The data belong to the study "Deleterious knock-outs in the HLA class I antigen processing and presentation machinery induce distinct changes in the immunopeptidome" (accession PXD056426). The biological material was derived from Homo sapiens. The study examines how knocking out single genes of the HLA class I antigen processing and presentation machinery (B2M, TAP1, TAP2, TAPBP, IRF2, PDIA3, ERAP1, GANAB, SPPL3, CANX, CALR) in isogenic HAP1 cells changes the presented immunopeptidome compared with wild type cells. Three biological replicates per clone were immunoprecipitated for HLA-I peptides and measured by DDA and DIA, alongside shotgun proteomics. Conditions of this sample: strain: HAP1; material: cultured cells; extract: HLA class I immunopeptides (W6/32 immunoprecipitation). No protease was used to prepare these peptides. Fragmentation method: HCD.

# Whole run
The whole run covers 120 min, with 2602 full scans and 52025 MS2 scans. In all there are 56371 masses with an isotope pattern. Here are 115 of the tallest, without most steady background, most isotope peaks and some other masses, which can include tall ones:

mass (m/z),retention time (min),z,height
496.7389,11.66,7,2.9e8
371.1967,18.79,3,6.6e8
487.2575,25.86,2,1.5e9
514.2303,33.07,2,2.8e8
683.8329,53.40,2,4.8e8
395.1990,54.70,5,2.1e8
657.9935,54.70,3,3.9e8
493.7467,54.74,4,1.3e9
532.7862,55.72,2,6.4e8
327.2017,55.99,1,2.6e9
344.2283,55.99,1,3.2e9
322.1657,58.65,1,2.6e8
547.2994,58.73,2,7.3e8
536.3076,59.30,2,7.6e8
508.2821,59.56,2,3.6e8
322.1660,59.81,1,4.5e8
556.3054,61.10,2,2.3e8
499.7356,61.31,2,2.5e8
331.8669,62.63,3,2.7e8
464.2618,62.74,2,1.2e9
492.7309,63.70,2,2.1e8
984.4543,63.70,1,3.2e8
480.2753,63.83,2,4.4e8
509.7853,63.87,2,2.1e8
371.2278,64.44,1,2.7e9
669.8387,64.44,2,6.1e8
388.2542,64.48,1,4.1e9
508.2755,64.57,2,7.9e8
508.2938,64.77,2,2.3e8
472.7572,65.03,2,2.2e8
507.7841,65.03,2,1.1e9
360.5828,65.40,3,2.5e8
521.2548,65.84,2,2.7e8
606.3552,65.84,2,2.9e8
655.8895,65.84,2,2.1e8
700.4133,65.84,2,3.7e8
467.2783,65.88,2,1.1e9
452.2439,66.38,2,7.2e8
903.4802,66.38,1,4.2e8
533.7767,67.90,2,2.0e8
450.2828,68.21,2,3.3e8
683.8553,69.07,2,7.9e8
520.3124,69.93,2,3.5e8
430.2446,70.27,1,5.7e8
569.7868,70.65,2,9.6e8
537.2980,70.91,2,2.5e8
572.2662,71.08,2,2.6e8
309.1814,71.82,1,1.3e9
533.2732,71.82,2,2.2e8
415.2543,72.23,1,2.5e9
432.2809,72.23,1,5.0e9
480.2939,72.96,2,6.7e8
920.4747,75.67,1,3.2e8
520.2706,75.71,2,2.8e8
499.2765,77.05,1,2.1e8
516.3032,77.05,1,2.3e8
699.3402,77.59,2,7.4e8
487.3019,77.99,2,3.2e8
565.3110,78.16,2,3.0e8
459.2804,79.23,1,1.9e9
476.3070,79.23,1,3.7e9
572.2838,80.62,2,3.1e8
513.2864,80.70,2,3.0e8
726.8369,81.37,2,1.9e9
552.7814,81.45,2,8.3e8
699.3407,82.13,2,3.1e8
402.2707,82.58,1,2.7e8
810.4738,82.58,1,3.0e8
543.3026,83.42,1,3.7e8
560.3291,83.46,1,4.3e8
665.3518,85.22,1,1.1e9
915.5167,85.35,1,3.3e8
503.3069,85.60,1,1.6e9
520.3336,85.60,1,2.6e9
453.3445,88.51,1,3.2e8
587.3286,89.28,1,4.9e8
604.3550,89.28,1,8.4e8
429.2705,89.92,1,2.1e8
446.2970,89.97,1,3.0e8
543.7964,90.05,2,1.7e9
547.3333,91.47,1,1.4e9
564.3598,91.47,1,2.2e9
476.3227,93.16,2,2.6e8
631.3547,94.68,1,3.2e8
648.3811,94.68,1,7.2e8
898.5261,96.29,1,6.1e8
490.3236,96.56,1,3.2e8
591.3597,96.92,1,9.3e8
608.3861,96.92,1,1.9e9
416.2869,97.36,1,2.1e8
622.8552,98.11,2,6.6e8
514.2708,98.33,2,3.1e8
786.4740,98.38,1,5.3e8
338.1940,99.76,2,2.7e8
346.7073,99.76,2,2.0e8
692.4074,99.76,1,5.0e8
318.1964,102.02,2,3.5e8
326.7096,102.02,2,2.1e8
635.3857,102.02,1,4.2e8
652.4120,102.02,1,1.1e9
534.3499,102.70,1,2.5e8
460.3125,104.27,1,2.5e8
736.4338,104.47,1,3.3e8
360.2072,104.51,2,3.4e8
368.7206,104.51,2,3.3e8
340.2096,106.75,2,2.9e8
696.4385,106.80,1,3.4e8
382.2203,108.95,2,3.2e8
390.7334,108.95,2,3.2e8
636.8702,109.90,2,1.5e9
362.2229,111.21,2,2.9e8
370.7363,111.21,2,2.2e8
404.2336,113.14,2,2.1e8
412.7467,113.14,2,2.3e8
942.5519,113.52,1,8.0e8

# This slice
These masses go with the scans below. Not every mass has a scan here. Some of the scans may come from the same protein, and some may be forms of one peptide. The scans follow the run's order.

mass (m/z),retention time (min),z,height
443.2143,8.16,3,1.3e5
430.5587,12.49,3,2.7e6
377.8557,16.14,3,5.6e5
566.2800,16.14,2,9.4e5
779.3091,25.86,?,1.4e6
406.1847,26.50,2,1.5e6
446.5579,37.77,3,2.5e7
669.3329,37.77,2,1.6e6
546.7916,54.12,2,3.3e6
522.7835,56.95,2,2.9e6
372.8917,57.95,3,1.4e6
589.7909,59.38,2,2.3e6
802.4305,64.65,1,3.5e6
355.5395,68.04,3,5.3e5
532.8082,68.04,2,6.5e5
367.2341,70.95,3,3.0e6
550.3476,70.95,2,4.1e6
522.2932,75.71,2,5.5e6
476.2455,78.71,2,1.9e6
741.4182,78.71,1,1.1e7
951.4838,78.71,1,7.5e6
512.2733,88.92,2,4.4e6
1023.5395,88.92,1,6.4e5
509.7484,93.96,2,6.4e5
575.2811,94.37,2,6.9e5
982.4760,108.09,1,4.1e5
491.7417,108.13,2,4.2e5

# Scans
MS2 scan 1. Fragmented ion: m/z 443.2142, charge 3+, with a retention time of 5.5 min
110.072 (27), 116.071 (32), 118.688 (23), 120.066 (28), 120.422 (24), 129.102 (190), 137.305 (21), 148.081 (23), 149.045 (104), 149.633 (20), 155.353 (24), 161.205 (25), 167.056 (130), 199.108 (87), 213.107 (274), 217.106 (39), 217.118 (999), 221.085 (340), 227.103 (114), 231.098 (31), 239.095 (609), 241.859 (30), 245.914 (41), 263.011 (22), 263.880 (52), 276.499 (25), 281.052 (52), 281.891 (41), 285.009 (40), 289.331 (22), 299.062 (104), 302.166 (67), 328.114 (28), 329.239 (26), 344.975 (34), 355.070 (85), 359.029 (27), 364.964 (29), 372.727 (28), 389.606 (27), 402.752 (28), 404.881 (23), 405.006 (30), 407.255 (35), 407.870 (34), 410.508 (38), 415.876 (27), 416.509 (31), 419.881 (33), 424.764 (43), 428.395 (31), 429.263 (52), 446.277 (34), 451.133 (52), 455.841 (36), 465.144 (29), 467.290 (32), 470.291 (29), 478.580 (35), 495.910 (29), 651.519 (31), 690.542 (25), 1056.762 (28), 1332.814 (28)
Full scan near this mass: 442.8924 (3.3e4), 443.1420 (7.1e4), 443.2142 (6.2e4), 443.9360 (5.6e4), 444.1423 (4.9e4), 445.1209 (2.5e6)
Peptide matches: not identified

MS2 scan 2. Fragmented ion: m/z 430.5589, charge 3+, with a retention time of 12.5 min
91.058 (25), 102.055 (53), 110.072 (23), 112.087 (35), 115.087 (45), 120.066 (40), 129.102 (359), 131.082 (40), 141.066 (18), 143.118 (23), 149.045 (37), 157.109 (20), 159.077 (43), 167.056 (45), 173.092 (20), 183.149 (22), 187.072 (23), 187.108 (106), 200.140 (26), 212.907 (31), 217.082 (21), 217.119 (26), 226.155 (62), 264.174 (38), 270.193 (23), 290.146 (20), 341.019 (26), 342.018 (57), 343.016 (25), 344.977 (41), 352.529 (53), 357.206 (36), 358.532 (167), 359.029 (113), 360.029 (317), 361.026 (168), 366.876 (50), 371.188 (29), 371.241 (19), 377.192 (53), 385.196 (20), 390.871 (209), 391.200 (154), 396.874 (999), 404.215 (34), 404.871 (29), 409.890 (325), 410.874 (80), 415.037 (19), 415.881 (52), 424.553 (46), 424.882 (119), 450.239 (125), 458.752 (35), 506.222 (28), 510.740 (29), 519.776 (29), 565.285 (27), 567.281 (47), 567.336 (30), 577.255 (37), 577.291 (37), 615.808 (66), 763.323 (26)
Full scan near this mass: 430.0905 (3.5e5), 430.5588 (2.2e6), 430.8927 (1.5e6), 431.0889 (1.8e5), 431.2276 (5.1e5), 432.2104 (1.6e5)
Peptide matches:
1) RLTRGEADRDT - 0.99
Annotated peaks:
m/z 102.055: y_1-H2O
m/z 112.087: immonium R-NH3
m/z 120.066: y_1
m/z 217.082: y_2-H2O
m/z 264.174: b_4^2+
m/z 270.193: b_2
m/z 357.206: b_6^2+
m/z 371.241: b_3
m/z 424.553: parent-H2O^3+
m/z 424.882: parent-NH3^3+
m/z 450.239: b_8^2+
m/z 506.222: y_4
m/z 510.740: y_9^2+
m/z 519.776: b_9-NH3^2+
m/z 567.281: y_10^2+
m/z 567.336: b_5-NH3
m/z 577.255: y_5
m/z 577.291: b_10-NH3^2+
m/z 763.323: y_7

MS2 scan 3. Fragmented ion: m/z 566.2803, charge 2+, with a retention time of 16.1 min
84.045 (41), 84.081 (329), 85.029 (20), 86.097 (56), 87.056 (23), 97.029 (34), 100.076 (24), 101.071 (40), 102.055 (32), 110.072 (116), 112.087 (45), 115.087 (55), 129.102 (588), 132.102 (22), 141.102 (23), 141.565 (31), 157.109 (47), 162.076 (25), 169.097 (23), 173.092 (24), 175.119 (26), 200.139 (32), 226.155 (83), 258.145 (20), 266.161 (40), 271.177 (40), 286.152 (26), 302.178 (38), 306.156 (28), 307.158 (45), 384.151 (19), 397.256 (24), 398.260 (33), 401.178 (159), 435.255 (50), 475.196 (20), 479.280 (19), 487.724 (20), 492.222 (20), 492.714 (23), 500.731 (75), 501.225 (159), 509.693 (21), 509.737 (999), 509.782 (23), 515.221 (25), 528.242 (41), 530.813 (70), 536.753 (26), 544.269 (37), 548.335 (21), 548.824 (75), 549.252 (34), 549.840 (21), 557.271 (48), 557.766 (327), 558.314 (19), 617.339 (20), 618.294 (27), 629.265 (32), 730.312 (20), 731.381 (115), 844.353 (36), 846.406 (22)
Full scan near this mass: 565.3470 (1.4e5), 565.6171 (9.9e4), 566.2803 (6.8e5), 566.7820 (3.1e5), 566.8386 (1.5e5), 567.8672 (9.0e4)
Peptide matches:
1) REDNNTNRL - 0.99
Annotated peaks:
m/z 84.045: immonium E-H2O
m/z 86.097: immonium L/I
m/z 87.056: immonium N
m/z 102.055: immonium E
m/z 112.087: immonium R-NH3
m/z 132.102: y_1
m/z 271.177: y_2-NH3
m/z 286.152: b_2
m/z 384.151: b_3-NH3
m/z 401.178: b_3
m/z 492.222: b_8-NH3^2+
m/z 500.731: b_8^2+
m/z 515.221: b_4
m/z 557.271: parent-H2O^2+
m/z 557.766: parent-NH3^2+
m/z 617.339: y_5
m/z 629.265: b_5
m/z 730.312: b_6
m/z 731.381: y_6
m/z 844.353: b_7
m/z 846.406: y_7

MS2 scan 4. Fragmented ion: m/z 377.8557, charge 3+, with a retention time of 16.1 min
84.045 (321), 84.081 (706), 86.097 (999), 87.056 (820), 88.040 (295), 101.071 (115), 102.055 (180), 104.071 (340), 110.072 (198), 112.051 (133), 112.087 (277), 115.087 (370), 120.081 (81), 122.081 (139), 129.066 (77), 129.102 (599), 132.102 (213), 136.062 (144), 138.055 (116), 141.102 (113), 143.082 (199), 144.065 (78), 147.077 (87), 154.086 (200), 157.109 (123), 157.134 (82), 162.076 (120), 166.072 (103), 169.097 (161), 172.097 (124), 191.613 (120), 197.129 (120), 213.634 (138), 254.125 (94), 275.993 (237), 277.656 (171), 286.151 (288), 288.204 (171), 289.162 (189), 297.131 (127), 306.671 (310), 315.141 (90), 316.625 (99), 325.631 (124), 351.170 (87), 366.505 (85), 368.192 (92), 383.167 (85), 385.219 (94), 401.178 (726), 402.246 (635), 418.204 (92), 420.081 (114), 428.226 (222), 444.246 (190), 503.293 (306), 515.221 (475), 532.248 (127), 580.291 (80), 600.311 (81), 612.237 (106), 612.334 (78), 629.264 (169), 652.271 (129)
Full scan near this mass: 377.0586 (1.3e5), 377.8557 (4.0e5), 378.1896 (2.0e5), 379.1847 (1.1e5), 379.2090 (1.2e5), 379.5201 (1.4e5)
Same neutral mass as scan 3, at another charge and at about the same time. The peaks in common include that scan's b_2, b_3, b_4, b_5 and y_1.
Peptide matches:
1) REDNNTNRL - 0.99
Annotated peaks:
m/z 84.045: immonium E-H2O
m/z 86.097: immonium L/I
m/z 87.056: immonium N
m/z 88.040: immonium D
m/z 102.055: immonium E
m/z 112.087: immonium R-NH3
m/z 132.102: y_1
m/z 286.151: b_2
m/z 288.204: y_2
m/z 383.167: b_3-H2O
m/z 385.219: y_3-NH3
m/z 401.178: b_3
m/z 402.246: y_3
m/z 503.293: y_4
m/z 515.221: b_4
m/z 600.311: y_5-NH3
m/z 612.237: b_5-NH3
m/z 629.264: b_5

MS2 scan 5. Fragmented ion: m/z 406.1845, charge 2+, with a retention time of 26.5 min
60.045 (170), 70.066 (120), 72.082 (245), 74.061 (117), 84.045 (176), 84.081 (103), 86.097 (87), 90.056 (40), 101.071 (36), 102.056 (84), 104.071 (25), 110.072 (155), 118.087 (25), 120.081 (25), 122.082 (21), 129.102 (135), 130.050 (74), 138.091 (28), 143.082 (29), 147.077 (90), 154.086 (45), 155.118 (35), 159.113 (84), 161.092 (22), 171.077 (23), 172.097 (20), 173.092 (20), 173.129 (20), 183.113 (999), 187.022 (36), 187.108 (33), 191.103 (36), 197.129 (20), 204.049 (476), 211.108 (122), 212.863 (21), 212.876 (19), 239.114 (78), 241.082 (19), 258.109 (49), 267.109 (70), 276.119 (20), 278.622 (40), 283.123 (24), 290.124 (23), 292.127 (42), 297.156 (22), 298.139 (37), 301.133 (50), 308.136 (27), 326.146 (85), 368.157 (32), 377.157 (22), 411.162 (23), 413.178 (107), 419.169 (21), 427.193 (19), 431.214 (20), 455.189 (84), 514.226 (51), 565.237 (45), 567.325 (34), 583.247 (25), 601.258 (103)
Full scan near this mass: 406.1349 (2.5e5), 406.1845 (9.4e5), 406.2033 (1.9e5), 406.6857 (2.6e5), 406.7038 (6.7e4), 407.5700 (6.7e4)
Peptide matches: no confident match

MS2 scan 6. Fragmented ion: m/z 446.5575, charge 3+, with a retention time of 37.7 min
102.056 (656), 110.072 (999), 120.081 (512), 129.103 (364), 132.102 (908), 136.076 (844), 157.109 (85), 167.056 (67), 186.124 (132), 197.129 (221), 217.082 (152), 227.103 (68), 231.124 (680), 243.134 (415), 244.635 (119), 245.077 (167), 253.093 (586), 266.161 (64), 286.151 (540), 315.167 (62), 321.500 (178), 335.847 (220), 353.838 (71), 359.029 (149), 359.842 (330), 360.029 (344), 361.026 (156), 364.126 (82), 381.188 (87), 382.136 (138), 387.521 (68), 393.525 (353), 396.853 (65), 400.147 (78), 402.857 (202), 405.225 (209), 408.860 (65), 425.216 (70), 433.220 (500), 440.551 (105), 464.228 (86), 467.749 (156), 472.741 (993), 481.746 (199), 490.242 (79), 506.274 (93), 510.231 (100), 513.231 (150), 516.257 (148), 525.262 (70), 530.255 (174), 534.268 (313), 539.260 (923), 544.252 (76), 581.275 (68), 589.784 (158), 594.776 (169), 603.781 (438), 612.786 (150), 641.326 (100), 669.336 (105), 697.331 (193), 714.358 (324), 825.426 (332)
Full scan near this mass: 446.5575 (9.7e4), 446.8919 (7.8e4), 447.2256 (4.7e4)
Peptide matches:
1) REFTYKHDEL - 0.99
Annotated peaks:
m/z 102.056: immonium E
m/z 110.072: immonium H
m/z 120.081: immonium F
m/z 132.102: y_1
m/z 136.076: immonium Y
m/z 217.082: int. DE-CO
m/z 243.134: y_2-H2O
m/z 245.077: int. DE
m/z 253.093: int. HD
m/z 266.161: int. KH
m/z 286.151: b_2
m/z 364.126: int. HDE-H2O
m/z 381.188: int. KHD
m/z 382.136: int. HDE
m/z 405.225: a_3
m/z 433.220: b_3
m/z 440.551: parent-H2O^3+
m/z 472.741: b_7-H2O^2+
m/z 481.746: b_7^2+
m/z 506.274: a_4
m/z 510.231: int. KHDE
m/z 513.231: y_4
m/z 516.257: b_4-H2O
m/z 530.255: b_8-H2O^2+
m/z 534.268: b_4
m/z 539.260: b_8^2+
m/z 544.252: int. YKHD
m/z 594.776: b_9-H2O^2+
m/z 603.781: b_9^2+
m/z 641.326: y_5
m/z 669.336: a_5
m/z 697.331: b_5
m/z 825.426: b_6

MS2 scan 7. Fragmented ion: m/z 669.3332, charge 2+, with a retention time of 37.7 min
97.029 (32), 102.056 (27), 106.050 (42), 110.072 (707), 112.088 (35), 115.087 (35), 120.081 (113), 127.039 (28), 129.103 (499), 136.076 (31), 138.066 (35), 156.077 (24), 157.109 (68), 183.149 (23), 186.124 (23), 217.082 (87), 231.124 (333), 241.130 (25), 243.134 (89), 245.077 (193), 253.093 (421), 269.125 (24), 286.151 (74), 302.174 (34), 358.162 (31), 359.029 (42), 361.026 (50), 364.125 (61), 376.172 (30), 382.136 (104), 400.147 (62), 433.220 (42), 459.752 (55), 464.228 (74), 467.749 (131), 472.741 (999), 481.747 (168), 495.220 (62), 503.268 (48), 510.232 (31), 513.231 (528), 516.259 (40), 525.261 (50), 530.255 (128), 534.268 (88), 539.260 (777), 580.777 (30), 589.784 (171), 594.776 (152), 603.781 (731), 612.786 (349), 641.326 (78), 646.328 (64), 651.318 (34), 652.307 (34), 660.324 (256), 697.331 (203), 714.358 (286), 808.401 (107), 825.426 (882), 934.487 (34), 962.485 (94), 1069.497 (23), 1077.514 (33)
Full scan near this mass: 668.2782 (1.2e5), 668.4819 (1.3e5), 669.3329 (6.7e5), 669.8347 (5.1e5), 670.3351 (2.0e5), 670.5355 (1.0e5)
Same neutral mass as scan 6, in a different charge state and at about the same time. The peaks in common include scan 6's b_4, b_5, b_6, b_7^2+, b_8^2+, b_9^2+, y_4 and y_5.
Peptide matches:
1) REFTYKHDEL - 0.99
Annotated peaks:
m/z 102.056: immonium E
m/z 110.072: immonium H
m/z 112.088: immonium R-NH3
m/z 120.081: immonium F
m/z 136.076: immonium Y
m/z 217.082: int. DE-CO
m/z 243.134: y_2-H2O
m/z 245.077: int. DE
m/z 253.093: int. HD
m/z 269.125: b_2-NH3
m/z 286.151: b_2
m/z 358.162: y_3-H2O
m/z 364.125: int. HDE-H2O
m/z 376.172: y_3
m/z 382.136: int. HDE
m/z 433.220: b_3
m/z 472.741: b_7-H2O^2+
m/z 481.747: b_7^2+
m/z 495.220: y_4-H2O
m/z 510.232: int. KHDE
m/z 513.231: y_4
m/z 516.259: b_4-H2O
m/z 530.255: b_8-H2O^2+
m/z 534.268: b_4
m/z 539.260: b_8^2+
m/z 594.776: b_9-H2O^2+
m/z 603.781: b_9^2+
m/z 641.326: y_5
m/z 660.324: parent-H2O^2+
m/z 697.331: b_5
m/z 808.401: b_6-NH3
m/z 825.426: b_6
m/z 934.487: a_7
m/z 962.485: b_7
m/z 1077.514: b_8

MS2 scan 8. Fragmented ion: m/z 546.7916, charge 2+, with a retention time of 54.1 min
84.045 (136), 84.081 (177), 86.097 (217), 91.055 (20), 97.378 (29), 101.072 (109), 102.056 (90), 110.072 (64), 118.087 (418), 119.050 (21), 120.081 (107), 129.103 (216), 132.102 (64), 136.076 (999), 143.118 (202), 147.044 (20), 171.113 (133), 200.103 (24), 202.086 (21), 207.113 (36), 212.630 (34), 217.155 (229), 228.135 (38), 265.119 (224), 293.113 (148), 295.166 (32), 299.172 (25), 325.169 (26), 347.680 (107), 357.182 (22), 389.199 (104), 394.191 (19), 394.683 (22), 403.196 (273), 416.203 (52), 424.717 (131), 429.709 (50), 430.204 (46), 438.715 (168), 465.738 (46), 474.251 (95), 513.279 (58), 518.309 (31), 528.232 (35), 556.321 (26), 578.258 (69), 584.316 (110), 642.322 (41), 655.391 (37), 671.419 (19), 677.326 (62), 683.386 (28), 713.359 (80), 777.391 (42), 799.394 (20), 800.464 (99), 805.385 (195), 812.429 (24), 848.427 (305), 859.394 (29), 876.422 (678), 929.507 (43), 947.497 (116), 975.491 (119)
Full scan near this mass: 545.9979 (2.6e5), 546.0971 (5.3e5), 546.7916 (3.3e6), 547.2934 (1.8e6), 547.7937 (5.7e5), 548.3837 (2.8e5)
Peptide matches:
1) YEERVQAVV - 0.99
Annotated peaks:
m/z 84.045: immonium E-H2O
m/z 101.072: immonium Q
m/z 102.056: immonium E
m/z 118.087: y_1
m/z 136.076: immonium Y
m/z 143.118: int. AV-CO
m/z 171.113: int. AV
m/z 200.103: int. QA
m/z 217.155: y_2
m/z 228.135: int. VQ
m/z 265.119: a_2
m/z 293.113: b_2
m/z 299.172: int. VQA
m/z 394.191: b_6-H2O^2+
m/z 394.683: b_6-NH3^2+
m/z 403.196: b_6^2+
m/z 429.709: b_7-H2O^2+
m/z 430.204: b_7-NH3^2+
m/z 438.715: b_7^2+
m/z 513.279: int. ERVQ
m/z 578.258: b_4
m/z 671.419: y_6
m/z 677.326: b_5
m/z 777.391: a_6
m/z 800.464: y_7
m/z 805.385: b_6
m/z 848.427: a_7
m/z 859.394: b_7-NH3
m/z 876.422: b_7
m/z 929.507: y_8
m/z 947.497: a_8
m/z 975.491: b_8

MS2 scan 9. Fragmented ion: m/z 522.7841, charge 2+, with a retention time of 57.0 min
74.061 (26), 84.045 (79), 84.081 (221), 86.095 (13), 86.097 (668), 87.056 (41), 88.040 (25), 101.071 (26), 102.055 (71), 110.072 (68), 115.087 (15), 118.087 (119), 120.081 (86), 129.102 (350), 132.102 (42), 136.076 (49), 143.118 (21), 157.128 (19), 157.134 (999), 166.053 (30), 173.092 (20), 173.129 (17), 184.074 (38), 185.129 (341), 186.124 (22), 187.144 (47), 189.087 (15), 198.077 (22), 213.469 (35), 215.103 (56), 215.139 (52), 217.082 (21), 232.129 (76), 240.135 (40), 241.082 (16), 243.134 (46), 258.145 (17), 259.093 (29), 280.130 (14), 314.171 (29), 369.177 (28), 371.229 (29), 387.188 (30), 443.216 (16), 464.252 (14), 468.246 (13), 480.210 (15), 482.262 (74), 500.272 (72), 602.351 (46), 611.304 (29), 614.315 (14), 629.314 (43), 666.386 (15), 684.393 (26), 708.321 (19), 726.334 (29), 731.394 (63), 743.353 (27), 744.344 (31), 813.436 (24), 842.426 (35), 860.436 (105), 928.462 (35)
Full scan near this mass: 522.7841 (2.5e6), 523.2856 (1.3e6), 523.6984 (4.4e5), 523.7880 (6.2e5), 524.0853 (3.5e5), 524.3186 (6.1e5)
Peptide matches:
1) ALEEKLENV - 0.99
Annotated peaks:
m/z 84.045: immonium E-H2O
m/z 84.081: immonium K-NH3
m/z 86.097: immonium L/I
m/z 87.056: immonium N
m/z 102.055: immonium E
m/z 118.087: y_1
m/z 157.134: a_2
m/z 185.129: b_2
m/z 215.103: y_2-NH3
m/z 215.139: int. LE-CO
m/z 232.129: y_2
m/z 240.135: int. EK-H2O
m/z 241.082: int. EE-H2O
m/z 243.134: int. LE
m/z 258.145: int. EK
m/z 259.093: int. EE
m/z 314.171: b_3
m/z 369.177: int. EEK-H2O
m/z 371.229: int. EKL
m/z 387.188: int. EEK
m/z 443.216: b_4
m/z 500.272: int. LEEK
m/z 602.351: y_5
m/z 666.386: b_6-H2O
m/z 684.393: b_6
m/z 731.394: y_6
m/z 813.436: b_7
m/z 842.426: y_7-H2O
m/z 860.436: y_7

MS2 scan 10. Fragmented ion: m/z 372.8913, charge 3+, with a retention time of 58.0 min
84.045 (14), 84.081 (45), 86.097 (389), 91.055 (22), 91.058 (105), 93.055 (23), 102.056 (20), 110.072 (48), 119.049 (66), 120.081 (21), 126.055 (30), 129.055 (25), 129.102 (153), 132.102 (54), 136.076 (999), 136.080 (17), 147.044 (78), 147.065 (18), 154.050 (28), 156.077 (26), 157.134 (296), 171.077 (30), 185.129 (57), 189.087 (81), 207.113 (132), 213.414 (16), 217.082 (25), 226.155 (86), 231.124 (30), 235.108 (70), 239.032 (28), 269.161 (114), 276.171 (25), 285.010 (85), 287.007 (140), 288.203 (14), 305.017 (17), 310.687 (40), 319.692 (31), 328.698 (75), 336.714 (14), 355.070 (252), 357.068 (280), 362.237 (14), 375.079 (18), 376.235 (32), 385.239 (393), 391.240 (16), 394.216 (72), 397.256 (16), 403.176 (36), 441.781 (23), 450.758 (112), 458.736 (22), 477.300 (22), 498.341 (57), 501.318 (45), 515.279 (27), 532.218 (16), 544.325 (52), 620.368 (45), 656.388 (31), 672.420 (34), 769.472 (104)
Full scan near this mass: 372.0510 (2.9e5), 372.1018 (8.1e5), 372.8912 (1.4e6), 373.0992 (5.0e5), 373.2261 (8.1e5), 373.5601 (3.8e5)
Peptide matches:
1) YAIPKFKHL - 0.99
Annotated peaks:
m/z 84.081: immonium K-NH3
m/z 86.097: immonium L/I
m/z 110.072: immonium H
m/z 120.081: immonium F
m/z 132.102: y_1
m/z 136.076: immonium Y
m/z 157.134: int. AI-CO
m/z 185.129: int. AI
m/z 207.113: a_2
m/z 226.155: int. PK
m/z 235.108: b_2
m/z 269.161: y_2
m/z 276.171: int. KF
m/z 336.714: y_5^2+
m/z 385.239: y_6^2+
m/z 397.256: y_3
m/z 441.781: y_7^2+
m/z 477.300: y_8^2+
m/z 501.318: int. PKFK
m/z 544.325: y_4
m/z 672.420: y_5
m/z 769.472: y_6

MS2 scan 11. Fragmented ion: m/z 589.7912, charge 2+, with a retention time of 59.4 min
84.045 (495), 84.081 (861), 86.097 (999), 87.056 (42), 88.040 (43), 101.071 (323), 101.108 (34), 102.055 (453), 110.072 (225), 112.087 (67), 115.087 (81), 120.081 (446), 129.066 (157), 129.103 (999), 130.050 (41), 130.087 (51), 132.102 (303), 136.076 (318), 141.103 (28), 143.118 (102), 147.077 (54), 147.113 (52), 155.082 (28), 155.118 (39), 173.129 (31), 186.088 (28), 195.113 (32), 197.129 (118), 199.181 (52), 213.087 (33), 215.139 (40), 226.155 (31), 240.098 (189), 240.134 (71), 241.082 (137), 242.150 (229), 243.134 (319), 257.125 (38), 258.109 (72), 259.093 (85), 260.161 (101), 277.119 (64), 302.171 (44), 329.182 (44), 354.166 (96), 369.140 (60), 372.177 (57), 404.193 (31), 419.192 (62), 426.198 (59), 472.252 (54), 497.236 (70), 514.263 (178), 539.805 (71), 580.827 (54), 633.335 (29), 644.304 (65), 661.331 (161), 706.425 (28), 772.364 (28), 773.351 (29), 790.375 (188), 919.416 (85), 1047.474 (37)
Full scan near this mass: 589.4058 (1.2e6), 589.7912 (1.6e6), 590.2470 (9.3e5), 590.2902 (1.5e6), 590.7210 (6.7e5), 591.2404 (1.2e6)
Peptide matches:
1) KEANAFEEQL - 0.99
Annotated peaks:
m/z 84.045: immonium E-H2O
m/z 84.081: immonium K-NH3
m/z 86.097: immonium L/I
m/z 87.056: immonium N
m/z 101.071: immonium Q
m/z 101.108: a_1
m/z 102.055: immonium E
m/z 120.081: immonium F
m/z 132.102: y_1
m/z 240.134: b_2-H2O
m/z 242.150: y_2-H2O
m/z 243.134: y_2-NH3
m/z 257.125: int. ANA
m/z 260.161: y_2
m/z 329.182: b_3
m/z 372.177: y_3-NH3
m/z 404.193: int. ANAF
m/z 426.198: b_4-NH3
m/z 497.236: b_5-NH3
m/z 514.263: b_5
m/z 633.335: a_6
m/z 644.304: b_6-NH3
m/z 661.331: b_6
m/z 772.364: b_7-H2O
m/z 773.351: b_7-NH3
m/z 790.375: b_7
m/z 919.416: b_8
m/z 1047.474: b_9

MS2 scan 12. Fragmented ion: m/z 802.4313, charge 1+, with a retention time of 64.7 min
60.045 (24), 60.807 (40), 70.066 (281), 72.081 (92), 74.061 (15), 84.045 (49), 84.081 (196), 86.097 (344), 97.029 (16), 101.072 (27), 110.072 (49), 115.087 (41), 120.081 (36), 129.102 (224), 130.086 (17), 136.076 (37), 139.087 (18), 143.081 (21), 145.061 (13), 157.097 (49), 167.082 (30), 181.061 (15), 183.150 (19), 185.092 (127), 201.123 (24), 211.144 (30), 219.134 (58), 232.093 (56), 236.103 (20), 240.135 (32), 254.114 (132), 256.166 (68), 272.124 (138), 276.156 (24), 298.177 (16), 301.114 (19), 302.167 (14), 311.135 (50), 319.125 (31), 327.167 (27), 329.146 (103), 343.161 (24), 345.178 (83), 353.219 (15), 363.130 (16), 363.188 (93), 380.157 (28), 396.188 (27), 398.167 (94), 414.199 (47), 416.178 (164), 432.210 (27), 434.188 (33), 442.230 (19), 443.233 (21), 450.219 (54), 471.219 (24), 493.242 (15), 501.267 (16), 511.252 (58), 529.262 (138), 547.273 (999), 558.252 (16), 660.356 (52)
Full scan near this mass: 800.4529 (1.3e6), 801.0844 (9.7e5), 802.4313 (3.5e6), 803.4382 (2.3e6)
Peptide matches:
1) AAIPSSGSL - 0.99
Annotated peaks:
m/z 60.045: immonium S
m/z 70.066: immonium P
m/z 86.097: immonium L/I
m/z 115.087: a_2
m/z 143.081: b_2
m/z 145.061: int. SG
m/z 157.097: int. PS-CO
m/z 167.082: int. PS-H2O
m/z 183.150: int. IP-CO
m/z 185.092: int. PS
m/z 201.123: y_2-H2O
m/z 211.144: int. IP
m/z 219.134: y_2
m/z 232.093: int. SSG
m/z 254.114: int. PSS-H2O
m/z 256.166: b_3
m/z 272.124: int. PSS
m/z 276.156: y_3
m/z 298.177: int. IPS
m/z 319.125: int. SSGS
m/z 329.146: int. PSSG
m/z 345.178: y_4-H2O
m/z 353.219: b_4
m/z 363.188: y_4
m/z 416.178: int. PSSGS
m/z 432.210: y_5-H2O
m/z 450.219: y_5
m/z 529.262: y_6-H2O
m/z 547.273: y_6
m/z 660.356: y_7

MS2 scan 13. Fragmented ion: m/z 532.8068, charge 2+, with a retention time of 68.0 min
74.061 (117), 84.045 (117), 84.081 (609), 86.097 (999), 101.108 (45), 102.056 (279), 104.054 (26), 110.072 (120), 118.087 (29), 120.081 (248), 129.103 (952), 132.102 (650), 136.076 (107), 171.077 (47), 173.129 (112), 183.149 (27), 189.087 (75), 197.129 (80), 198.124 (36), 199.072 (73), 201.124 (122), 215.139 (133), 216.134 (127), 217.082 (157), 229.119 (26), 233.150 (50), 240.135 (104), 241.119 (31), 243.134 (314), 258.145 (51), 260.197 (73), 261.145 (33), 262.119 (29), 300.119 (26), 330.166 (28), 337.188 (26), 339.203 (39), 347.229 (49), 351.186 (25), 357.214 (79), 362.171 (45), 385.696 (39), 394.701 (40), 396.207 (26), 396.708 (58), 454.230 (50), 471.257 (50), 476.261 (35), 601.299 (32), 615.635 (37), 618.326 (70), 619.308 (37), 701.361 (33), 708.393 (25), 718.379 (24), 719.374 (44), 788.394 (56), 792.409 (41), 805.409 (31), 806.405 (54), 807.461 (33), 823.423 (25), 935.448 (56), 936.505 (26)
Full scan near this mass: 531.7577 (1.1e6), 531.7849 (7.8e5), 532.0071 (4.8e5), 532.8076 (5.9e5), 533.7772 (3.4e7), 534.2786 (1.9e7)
Peptide matches:
1) KEVFDVSKL - 0.99
Annotated peaks:
m/z 84.045: immonium E-H2O
m/z 84.081: immonium K-NH3
m/z 86.097: immonium L/I
m/z 101.108: a_1
m/z 102.056: immonium E
m/z 120.081: immonium F
m/z 132.102: y_1
m/z 215.139: y_4-NH3^2+
m/z 240.135: b_2-H2O
m/z 241.119: b_2-NH3
m/z 258.145: b_2
m/z 260.197: y_2
m/z 339.203: b_3-H2O
m/z 347.229: y_3
m/z 357.214: b_3
m/z 362.171: int. VFD
m/z 601.299: b_5-H2O
m/z 619.308: b_5
m/z 708.393: y_6
m/z 718.379: b_6
m/z 805.409: b_7
m/z 807.461: y_7
m/z 936.505: y_8

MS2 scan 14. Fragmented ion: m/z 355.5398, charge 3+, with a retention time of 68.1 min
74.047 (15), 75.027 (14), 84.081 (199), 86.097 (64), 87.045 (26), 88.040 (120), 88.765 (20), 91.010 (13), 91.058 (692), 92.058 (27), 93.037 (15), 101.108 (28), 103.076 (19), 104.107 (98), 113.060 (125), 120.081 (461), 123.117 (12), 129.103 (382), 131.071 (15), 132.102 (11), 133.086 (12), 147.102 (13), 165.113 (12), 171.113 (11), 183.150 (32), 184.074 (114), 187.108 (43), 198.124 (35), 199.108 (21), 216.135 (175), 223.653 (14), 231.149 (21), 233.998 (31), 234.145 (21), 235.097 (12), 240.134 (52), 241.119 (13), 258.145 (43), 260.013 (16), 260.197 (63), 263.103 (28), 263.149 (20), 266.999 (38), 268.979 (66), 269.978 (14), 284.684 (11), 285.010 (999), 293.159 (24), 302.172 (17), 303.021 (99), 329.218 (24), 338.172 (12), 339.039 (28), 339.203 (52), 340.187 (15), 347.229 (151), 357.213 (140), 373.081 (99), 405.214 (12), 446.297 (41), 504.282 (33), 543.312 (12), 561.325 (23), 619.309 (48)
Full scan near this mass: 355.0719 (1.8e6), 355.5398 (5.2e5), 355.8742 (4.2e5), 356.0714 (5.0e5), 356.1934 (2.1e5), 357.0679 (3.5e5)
The same neutral mass as scan 13, in a different charge state and at about the same time. Recurring here: that scan's b_2, b_3, b_5, y_1, y_2 and y_3.
Peptide matches:
1) KEVFDVSKL - 0.99
Annotated peaks:
m/z 84.081: immonium K-NH3
m/z 86.097: immonium L/I
m/z 88.040: immonium D
m/z 101.108: a_1
m/z 120.081: immonium F
m/z 132.102: y_1
m/z 165.113: y_3-H2O^2+
m/z 223.653: y_4^2+
m/z 240.134: b_2-H2O
m/z 241.119: b_2-NH3
m/z 258.145: b_2
m/z 260.197: y_2
m/z 329.218: a_3
m/z 339.203: b_3-H2O
m/z 340.187: b_3-NH3
m/z 347.229: y_3
m/z 357.213: b_3
m/z 446.297: y_4
m/z 504.282: b_4
m/z 543.312: y_5-H2O
m/z 561.325: y_5
m/z 619.309: b_5

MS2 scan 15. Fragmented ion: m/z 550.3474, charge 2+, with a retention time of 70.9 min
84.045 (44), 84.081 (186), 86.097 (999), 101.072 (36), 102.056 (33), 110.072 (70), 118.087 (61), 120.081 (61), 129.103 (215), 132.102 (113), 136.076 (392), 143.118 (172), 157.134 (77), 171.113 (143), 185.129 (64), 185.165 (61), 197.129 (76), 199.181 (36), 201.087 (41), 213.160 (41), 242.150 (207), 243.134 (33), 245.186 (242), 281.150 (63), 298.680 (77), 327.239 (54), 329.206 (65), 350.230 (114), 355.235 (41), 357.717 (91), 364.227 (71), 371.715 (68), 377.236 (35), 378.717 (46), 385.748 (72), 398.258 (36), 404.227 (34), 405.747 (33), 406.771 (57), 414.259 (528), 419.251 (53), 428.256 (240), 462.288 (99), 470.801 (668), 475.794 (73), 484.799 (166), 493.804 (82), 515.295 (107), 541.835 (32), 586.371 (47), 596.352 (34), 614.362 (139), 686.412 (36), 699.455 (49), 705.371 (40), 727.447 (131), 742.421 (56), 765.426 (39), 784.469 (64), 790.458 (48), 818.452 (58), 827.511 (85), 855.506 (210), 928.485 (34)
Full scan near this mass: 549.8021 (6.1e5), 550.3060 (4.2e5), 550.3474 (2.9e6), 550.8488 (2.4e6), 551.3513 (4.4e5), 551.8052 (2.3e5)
Peptide matches:
1) RETKVLGALL - 0.99
Annotated peaks:
m/z 84.045: immonium E-H2O
m/z 84.081: immonium K-NH3
m/z 86.097: immonium L/I
m/z 102.056: immonium E
m/z 132.102: y_1
m/z 242.150: int. LGA
m/z 245.186: y_2
m/z 298.680: b_5-H2O^2+
m/z 355.235: y_4-H2O
m/z 364.227: b_6^2+
m/z 419.251: b_8-H2O^2+
m/z 428.256: b_8^2+
m/z 475.794: b_9-H2O^2+
m/z 484.799: b_9^2+
m/z 515.295: b_4
m/z 541.835: parent-NH3^2+
m/z 586.371: a_5
m/z 596.352: b_5-H2O
m/z 614.362: b_5
m/z 699.455: a_6
m/z 727.447: b_6
m/z 784.469: b_7
m/z 827.511: a_8
m/z 855.506: b_8

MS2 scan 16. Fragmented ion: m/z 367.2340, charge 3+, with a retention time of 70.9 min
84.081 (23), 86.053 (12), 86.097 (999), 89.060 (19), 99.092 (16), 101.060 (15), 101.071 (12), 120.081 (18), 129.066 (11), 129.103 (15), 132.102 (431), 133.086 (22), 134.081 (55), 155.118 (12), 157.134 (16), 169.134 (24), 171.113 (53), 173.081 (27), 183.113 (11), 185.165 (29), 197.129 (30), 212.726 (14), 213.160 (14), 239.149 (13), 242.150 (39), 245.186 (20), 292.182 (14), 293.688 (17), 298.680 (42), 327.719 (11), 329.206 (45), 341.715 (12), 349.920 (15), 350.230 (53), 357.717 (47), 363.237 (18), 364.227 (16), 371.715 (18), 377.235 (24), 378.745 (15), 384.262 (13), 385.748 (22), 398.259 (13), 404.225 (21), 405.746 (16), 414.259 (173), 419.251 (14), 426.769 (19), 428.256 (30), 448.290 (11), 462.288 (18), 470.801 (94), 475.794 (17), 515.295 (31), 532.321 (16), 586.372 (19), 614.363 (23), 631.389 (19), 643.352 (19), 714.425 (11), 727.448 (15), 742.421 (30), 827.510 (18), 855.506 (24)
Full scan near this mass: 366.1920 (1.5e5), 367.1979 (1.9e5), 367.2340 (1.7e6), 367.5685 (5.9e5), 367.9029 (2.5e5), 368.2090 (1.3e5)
Same neutral mass as scan 15, in a different charge state and at about the same time. Shared peaks include that scan's b_4, b_5, b_6, b_6^2+, b_8, b_8^2+, y_1 and y_2.
Peptide matches:
1) RETKVLGALL - 0.99
Annotated peaks:
m/z 84.081: immonium K-NH3
m/z 86.097: immonium L/I
m/z 101.071: int. GA-CO
m/z 129.066: int. GA
m/z 132.102: y_1
m/z 171.113: int. LG
m/z 185.165: int. VL-CO
m/z 213.160: int. VL
m/z 242.150: int. LGA
m/z 245.186: y_2
m/z 298.680: b_5-H2O^2+
m/z 364.227: b_6^2+
m/z 419.251: b_8-H2O^2+
m/z 428.256: b_8^2+
m/z 475.794: b_9-H2O^2+
m/z 515.295: b_4
m/z 586.372: a_5
m/z 614.363: b_5
m/z 727.448: b_6
m/z 827.510: a_8
m/z 855.506: b_8

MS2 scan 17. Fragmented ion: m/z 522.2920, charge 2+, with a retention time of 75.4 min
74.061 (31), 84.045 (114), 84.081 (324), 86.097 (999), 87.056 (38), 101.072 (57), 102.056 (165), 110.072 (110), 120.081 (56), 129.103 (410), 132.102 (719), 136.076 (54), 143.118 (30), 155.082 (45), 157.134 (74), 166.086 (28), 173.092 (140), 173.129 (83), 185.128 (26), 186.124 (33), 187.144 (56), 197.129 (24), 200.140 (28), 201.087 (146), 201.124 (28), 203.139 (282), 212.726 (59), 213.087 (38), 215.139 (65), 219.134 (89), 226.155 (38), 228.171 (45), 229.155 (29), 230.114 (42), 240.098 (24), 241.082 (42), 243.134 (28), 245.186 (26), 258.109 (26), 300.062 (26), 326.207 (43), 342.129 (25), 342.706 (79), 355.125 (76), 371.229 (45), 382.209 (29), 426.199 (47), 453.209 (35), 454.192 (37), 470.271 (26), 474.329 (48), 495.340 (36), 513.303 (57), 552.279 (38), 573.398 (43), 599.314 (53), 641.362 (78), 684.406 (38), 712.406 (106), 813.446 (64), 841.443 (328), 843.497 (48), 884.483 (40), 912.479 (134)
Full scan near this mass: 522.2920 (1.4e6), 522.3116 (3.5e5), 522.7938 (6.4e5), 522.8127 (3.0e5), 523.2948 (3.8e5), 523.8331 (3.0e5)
Peptide matches:
1) AEIRELEAL - 0.99
Annotated peaks:
m/z 84.045: immonium E-H2O
m/z 86.097: immonium L/I
m/z 102.056: immonium E
m/z 132.102: y_1
m/z 173.092: a_2
m/z 185.128: y_2-H2O
m/z 201.087: b_2
m/z 203.139: y_2
m/z 215.139: int. EI-CO
m/z 243.134: int. EI
m/z 470.271: b_4
m/z 599.314: b_5
m/z 684.406: a_6
m/z 712.406: b_6
m/z 813.446: a_7
m/z 841.443: b_7
m/z 843.497: y_7
m/z 884.483: a_8
m/z 912.479: b_8

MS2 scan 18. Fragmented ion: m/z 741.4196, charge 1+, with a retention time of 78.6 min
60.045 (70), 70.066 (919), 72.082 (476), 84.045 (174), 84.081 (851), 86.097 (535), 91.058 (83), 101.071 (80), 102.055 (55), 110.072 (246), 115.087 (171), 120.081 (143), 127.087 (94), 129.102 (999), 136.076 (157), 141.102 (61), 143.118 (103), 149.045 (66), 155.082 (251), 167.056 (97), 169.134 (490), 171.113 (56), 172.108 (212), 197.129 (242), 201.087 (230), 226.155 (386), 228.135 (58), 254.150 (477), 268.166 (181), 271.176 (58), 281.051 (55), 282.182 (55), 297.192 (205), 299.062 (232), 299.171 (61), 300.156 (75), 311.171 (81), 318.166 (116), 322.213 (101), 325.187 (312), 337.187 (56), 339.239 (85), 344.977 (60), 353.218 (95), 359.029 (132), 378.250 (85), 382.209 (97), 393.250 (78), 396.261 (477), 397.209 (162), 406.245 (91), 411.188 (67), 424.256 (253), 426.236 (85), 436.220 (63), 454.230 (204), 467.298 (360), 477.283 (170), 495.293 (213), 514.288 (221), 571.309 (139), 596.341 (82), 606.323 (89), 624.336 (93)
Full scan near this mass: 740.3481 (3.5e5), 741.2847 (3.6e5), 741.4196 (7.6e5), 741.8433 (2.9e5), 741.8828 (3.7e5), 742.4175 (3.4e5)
Peptide matches:
1) GLGPVAEV - 0.95
Annotated peaks:
m/z 70.066: immonium P
m/z 72.082: immonium V
m/z 84.045: immonium E-H2O
m/z 86.097: immonium L/I
m/z 102.055: immonium E
m/z 143.118: a_2
m/z 171.113: b_2
m/z 228.135: b_3
m/z 254.150: int. GPV
m/z 268.166: int. LGP
m/z 297.192: a_4
m/z 300.156: y_3-H2O
m/z 318.166: y_3
m/z 325.187: b_4
m/z 396.261: a_5
m/z 397.209: int. PVAE
m/z 406.245: b_5-H2O
m/z 424.256: b_5
m/z 467.298: a_6
m/z 477.283: b_6-H2O
m/z 495.293: b_6
m/z 514.288: y_5
m/z 571.309: y_6
m/z 596.341: a_7
m/z 606.323: b_7-H2O
m/z 624.336: b_7

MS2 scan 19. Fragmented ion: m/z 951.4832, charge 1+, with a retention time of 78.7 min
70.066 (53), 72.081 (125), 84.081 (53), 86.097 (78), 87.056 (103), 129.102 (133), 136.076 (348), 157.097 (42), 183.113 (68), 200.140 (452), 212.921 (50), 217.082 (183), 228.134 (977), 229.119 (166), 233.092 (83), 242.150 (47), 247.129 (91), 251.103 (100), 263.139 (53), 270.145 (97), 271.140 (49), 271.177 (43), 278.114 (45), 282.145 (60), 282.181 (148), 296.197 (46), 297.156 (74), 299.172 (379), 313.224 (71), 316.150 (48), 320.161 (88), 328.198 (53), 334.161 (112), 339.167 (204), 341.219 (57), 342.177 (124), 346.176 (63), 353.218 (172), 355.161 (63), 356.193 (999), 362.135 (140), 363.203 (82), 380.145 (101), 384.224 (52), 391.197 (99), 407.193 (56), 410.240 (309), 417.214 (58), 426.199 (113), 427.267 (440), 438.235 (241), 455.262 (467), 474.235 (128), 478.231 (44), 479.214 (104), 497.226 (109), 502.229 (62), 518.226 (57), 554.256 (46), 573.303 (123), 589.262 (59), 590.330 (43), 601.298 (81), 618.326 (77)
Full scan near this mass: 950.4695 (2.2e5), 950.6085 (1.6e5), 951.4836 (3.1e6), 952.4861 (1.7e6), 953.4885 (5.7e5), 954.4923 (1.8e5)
Peptide matches:
1) NLAGVYSEV - 0.99
Annotated peaks:
m/z 72.081: immonium V
m/z 86.097: immonium L/I
m/z 87.056: a_1
m/z 129.102: int. GV-CO
m/z 136.076: immonium Y
m/z 157.097: int. GV
m/z 200.140: a_2
m/z 217.082: int. SE
m/z 228.134: b_2
m/z 229.119: y_2-H2O
m/z 233.092: int. YS-H2O
m/z 242.150: int. LAG
m/z 247.129: y_2
m/z 251.103: int. YS
m/z 263.139: int. VY
m/z 271.177: a_3
m/z 299.172: b_3
m/z 316.150: y_3-H2O
m/z 320.161: int. GVY
m/z 328.198: a_4
m/z 334.161: y_3
m/z 339.167: b_4-NH3
m/z 341.219: int. LAGV
m/z 356.193: b_4
m/z 362.135: int. YSE-H2O
m/z 380.145: int. YSE
m/z 391.197: int. AGVY
m/z 407.193: int. GVYS
m/z 427.267: a_5
m/z 438.235: b_5-NH3
m/z 455.262: b_5
m/z 479.214: y_4-H2O
m/z 497.226: y_4
m/z 590.330: a_6
m/z 601.298: b_6-NH3
m/z 618.326: b_6

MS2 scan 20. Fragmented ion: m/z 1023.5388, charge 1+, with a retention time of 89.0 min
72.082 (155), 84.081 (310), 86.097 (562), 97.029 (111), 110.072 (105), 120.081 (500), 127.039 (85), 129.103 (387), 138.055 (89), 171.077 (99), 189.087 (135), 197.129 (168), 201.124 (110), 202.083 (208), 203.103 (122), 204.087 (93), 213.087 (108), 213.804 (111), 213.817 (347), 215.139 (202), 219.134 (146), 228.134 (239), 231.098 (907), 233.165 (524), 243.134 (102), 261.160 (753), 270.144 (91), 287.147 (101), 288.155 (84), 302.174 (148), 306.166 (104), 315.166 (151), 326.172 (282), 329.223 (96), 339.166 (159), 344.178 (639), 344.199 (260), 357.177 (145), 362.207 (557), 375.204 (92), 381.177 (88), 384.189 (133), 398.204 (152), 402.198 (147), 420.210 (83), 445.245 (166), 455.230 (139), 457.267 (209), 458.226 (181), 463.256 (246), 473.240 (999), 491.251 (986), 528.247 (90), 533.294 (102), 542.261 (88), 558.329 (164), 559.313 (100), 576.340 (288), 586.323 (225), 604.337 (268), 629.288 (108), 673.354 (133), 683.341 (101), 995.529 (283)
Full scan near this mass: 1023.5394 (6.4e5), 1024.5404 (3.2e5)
Peptide matches:
1) FLTEINSTV - 0.99
Annotated peaks:
m/z 72.082: immonium V
m/z 86.097: immonium L/I
m/z 120.081: immonium F
m/z 171.077: int. ST-H2O
m/z 189.087: int. ST
m/z 197.129: int. LT-H2O
m/z 201.124: y_2-H2O
m/z 202.083: int. NS
m/z 203.103: int. TE-CO
m/z 213.087: int. TE-H2O
m/z 215.139: int. LT
m/z 219.134: y_2
m/z 228.134: int. IN
m/z 231.098: int. TE
m/z 233.165: a_2
m/z 243.134: int. EI
m/z 261.160: b_2
m/z 288.155: y_3-H2O
m/z 306.166: y_3
m/z 315.166: int. INS
m/z 339.166: int. EIN-H2O
m/z 357.177: int. EIN
m/z 362.207: b_3
m/z 402.198: y_4-H2O
m/z 420.210: y_4
m/z 457.267: int. LTEI
m/z 458.226: int. TEIN
m/z 463.256: a_4
m/z 473.240: b_4-H2O
m/z 491.251: b_4
m/z 533.294: y_5
m/z 576.340: a_5
m/z 586.323: b_5-H2O
m/z 604.337: b_5

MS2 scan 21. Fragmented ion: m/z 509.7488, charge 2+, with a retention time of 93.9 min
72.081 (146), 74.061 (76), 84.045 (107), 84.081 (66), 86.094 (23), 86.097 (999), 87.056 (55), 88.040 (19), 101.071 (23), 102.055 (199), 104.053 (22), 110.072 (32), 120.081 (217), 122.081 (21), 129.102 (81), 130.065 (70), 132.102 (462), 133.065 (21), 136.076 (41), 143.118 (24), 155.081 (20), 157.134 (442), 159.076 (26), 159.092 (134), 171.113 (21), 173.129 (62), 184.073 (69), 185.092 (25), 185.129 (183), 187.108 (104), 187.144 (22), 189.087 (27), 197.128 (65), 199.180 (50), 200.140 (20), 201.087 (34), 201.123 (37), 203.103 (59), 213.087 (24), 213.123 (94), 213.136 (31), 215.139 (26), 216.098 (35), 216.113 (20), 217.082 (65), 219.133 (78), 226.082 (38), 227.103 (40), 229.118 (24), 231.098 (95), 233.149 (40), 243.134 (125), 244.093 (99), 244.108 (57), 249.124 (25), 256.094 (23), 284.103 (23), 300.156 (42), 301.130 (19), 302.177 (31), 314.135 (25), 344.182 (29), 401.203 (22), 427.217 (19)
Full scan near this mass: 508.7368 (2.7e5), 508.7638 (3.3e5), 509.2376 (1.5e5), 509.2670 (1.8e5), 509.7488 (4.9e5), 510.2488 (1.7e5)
Peptide matches:
1) ALDTGWNEL - 0.80
Annotated peaks:
m/z 74.061: immonium T
m/z 84.045: immonium E-H2O
m/z 86.097: immonium L/I
m/z 87.056: immonium N
m/z 88.040: immonium D
m/z 102.055: immonium E
m/z 132.102: y_1
m/z 157.134: a_2
m/z 159.076: int. TG
m/z 159.092: immonium W
m/z 185.129: b_2
m/z 189.087: int. DT-CO
m/z 201.123: int. LD-CO
m/z 216.098: int. NE-CO
m/z 216.113: int. GW-CO
m/z 217.082: int. DT
m/z 226.082: int. NE-H2O
m/z 229.118: int. LD
m/z 243.134: y_2-H2O
m/z 244.093: int. NE
m/z 244.108: int. GW
m/z 300.156: b_3
m/z 301.130: int. WN
m/z 401.203: b_4

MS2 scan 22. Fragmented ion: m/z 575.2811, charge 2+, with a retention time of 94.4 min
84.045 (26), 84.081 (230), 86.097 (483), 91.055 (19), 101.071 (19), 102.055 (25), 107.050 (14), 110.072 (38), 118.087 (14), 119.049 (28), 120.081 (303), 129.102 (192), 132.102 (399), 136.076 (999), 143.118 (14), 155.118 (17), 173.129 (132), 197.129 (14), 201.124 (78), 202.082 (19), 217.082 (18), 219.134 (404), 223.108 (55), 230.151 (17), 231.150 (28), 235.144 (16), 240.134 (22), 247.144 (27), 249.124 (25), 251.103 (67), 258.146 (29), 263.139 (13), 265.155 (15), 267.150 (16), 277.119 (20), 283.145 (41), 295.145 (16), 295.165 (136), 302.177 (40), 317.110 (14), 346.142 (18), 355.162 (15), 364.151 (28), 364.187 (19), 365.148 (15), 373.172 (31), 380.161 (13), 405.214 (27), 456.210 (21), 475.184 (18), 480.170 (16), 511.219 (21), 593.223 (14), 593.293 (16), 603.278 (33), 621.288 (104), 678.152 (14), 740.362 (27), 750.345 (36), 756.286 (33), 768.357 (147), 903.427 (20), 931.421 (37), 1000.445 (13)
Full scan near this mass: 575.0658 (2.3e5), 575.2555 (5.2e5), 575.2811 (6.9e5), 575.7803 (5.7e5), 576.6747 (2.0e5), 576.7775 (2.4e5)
Peptide matches:
1) KEDTFFYSL - 0.99
Annotated peaks:
m/z 84.045: immonium E-H2O
m/z 84.081: immonium K-NH3
m/z 86.097: immonium L/I
m/z 102.055: immonium E
m/z 120.081: immonium F
m/z 132.102: y_1
m/z 136.076: immonium Y
m/z 201.124: y_2-H2O
m/z 217.082: int. DT
m/z 219.134: y_2
m/z 223.108: int. YS-CO
m/z 230.151: a_2
m/z 240.134: b_2-H2O
m/z 249.124: int. TF
m/z 251.103: int. YS
m/z 258.146: b_2
m/z 267.150: int. FF-CO
m/z 295.145: int. FF
m/z 346.142: int. DTF-H2O
m/z 355.162: b_3-H2O
m/z 364.151: int. DTF
m/z 364.187: y_3-H2O
m/z 373.172: b_3
m/z 456.210: b_4-H2O
m/z 511.219: int. DTFF
m/z 593.293: a_5
m/z 603.278: b_5-H2O
m/z 621.288: b_5
m/z 740.362: a_6
m/z 750.345: b_6-H2O
m/z 768.357: b_6
m/z 903.427: a_7
m/z 931.421: b_7
m/z 1000.445: b_8-H2O

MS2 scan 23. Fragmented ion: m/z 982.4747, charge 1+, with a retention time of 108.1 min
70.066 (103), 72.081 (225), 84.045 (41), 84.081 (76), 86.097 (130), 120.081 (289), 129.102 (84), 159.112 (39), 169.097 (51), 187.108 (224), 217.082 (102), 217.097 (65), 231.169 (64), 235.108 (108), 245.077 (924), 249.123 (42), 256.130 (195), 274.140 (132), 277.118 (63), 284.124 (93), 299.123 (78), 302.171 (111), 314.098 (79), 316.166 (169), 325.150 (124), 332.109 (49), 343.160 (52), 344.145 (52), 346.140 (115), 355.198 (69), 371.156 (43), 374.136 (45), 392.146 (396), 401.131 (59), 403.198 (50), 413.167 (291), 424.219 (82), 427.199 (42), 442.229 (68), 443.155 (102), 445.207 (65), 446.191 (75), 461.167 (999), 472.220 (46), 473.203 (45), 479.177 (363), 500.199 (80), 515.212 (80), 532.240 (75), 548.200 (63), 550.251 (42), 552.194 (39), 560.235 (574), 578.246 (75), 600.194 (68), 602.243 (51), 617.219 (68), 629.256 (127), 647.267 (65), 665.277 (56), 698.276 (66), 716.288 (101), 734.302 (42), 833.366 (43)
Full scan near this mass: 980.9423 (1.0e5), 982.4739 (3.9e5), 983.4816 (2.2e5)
Peptide matches:
1) DEFSVSSVL - 0.99
Annotated peaks:
m/z 72.081: immonium V
m/z 84.045: immonium E-H2O
m/z 86.097: immonium L/I
m/z 120.081: immonium F
m/z 159.112: int. SV-CO
m/z 169.097: int. SV-H2O
m/z 187.108: int. SV
m/z 217.082: a_2
m/z 217.097: int. FS-H2O
m/z 231.169: y_2
m/z 235.108: int. FS
m/z 245.077: b_2
m/z 249.123: int. EF-CO
m/z 256.130: int. SVS-H2O
m/z 274.140: int. SVS
m/z 277.118: int. EF
m/z 392.146: b_3
m/z 461.167: b_4-H2O
m/z 479.177: b_4
m/z 550.251: a_5
m/z 560.235: b_5-H2O
m/z 578.246: b_5
m/z 647.267: b_6-H2O
m/z 665.277: b_6
m/z 734.302: b_7-H2O
m/z 833.366: b_8-H2O

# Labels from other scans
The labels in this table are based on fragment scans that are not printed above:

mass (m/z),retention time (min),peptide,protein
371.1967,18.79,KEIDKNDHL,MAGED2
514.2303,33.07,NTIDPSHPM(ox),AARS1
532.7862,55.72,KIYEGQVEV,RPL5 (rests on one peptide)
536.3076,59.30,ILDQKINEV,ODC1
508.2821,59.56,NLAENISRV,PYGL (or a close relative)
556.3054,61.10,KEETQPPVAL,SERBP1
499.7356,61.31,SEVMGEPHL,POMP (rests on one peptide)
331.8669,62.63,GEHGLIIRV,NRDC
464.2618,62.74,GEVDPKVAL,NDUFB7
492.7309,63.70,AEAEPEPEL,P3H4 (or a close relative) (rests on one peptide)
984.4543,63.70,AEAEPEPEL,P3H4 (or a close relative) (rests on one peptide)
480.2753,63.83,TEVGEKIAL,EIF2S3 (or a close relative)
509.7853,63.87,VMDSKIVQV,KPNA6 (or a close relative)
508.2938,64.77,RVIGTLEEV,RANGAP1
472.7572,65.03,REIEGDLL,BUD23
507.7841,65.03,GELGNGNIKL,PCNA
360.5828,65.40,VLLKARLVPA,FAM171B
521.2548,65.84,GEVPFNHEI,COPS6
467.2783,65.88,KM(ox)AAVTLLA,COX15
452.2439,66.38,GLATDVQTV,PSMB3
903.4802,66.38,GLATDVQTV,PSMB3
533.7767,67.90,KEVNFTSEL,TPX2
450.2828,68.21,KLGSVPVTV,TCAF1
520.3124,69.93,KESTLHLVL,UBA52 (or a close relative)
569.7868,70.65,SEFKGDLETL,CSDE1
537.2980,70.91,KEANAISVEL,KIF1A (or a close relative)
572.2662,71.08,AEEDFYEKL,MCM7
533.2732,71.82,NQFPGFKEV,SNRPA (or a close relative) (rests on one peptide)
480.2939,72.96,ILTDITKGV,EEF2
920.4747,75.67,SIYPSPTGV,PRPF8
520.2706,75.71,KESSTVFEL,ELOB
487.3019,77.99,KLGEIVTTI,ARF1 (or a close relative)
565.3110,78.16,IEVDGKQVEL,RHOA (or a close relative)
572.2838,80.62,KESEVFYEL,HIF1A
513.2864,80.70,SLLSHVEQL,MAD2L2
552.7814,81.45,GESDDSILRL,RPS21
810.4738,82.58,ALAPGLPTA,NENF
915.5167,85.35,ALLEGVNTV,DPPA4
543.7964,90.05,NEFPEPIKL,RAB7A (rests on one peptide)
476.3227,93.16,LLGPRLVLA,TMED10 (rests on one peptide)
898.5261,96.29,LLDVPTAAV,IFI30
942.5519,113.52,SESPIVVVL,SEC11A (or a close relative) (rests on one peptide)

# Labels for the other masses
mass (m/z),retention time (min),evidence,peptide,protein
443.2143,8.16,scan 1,not assigned,-
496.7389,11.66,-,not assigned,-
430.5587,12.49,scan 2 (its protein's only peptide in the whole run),RLTRGEADRDT,RPS10 (rests on one peptide)
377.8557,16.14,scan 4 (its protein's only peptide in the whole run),REDNNTNRL,GNAL (rests on one peptide)
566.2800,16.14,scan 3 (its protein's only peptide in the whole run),REDNNTNRL,GNAL (rests on one peptide)
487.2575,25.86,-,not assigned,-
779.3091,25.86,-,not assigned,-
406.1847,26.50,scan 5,not assigned,-
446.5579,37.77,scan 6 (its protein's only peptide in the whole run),REFTYKHDEL,FKBP14 (rests on one peptide)
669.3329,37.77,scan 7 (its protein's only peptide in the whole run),REFTYKHDEL,FKBP14 (rests on one peptide)
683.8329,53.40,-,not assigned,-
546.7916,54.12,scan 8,YEERVQAVV,SPTBN1
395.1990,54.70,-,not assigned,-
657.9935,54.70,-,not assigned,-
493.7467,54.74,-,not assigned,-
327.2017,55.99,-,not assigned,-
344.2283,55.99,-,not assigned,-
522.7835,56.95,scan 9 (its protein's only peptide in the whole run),ALEEKLENV,CENPO (rests on one peptide)
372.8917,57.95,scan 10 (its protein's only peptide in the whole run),YAIPKFKHL,ATP11A (rests on one peptide)
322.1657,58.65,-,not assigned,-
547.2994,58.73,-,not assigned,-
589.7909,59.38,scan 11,KEANAFEEQL,BUB1
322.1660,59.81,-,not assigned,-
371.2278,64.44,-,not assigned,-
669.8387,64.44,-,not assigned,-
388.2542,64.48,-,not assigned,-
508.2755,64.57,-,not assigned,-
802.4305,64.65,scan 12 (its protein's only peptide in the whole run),AAIPSSGSL,PPDPF (rests on one peptide)
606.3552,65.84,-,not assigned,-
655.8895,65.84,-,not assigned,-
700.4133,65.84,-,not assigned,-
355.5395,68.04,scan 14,KEVFDVSKL,DDX10
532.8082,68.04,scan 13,KEVFDVSKL,DDX10
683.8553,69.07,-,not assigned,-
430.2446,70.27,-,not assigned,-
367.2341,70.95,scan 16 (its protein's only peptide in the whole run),RETKVLGALL,TRAPPC5 (rests on one peptide)
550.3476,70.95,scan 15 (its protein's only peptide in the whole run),RETKVLGALL,TRAPPC5 (rests on one peptide)
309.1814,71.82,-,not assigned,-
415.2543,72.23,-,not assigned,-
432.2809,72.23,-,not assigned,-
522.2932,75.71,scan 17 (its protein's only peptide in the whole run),AEIRELEAL,RHPN1 (rests on one peptide)
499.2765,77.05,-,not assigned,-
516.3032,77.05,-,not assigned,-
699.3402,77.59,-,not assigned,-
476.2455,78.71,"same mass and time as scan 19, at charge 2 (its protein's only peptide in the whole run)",NLAGVYSEV,DRG1 (rests on one peptide)
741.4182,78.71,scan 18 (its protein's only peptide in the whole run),GLGPVAEV,CDC42EP1 (rests on one peptide)
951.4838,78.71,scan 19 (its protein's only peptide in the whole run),NLAGVYSEV,DRG1 (rests on one peptide)
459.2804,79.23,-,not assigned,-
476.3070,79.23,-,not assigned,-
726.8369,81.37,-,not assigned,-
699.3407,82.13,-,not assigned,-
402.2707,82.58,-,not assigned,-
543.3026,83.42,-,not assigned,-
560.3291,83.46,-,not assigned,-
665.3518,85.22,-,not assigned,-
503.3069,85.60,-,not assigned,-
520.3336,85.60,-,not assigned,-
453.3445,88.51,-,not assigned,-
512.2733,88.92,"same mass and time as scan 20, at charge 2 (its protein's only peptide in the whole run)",FLTEINSTV,ZBED5 (rests on one peptide)
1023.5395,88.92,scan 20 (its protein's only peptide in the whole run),FLTEINSTV,ZBED5 (rests on one peptide)
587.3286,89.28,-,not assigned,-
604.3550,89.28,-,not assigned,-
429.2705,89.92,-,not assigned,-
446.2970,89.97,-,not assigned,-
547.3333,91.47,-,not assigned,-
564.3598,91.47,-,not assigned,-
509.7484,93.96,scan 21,ALDTGWNEL (uncertain),"SPTBN1, if the peptide is right"
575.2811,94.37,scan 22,KEDTFFYSL,MTA3
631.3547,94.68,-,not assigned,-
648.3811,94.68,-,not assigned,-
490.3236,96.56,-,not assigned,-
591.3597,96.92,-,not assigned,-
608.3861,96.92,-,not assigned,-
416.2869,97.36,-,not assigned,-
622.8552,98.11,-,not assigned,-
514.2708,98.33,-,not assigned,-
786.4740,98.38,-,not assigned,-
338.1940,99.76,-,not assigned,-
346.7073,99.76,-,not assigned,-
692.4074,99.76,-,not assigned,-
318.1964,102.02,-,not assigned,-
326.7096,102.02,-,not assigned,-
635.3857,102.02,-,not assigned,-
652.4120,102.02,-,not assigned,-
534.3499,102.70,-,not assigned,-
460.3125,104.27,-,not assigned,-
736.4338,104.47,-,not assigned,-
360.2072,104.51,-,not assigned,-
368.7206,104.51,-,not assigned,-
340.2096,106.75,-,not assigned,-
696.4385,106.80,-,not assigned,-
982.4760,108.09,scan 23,DEFSVSSVL,CDC42BPB
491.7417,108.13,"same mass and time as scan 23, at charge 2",DEFSVSSVL,CDC42BPB
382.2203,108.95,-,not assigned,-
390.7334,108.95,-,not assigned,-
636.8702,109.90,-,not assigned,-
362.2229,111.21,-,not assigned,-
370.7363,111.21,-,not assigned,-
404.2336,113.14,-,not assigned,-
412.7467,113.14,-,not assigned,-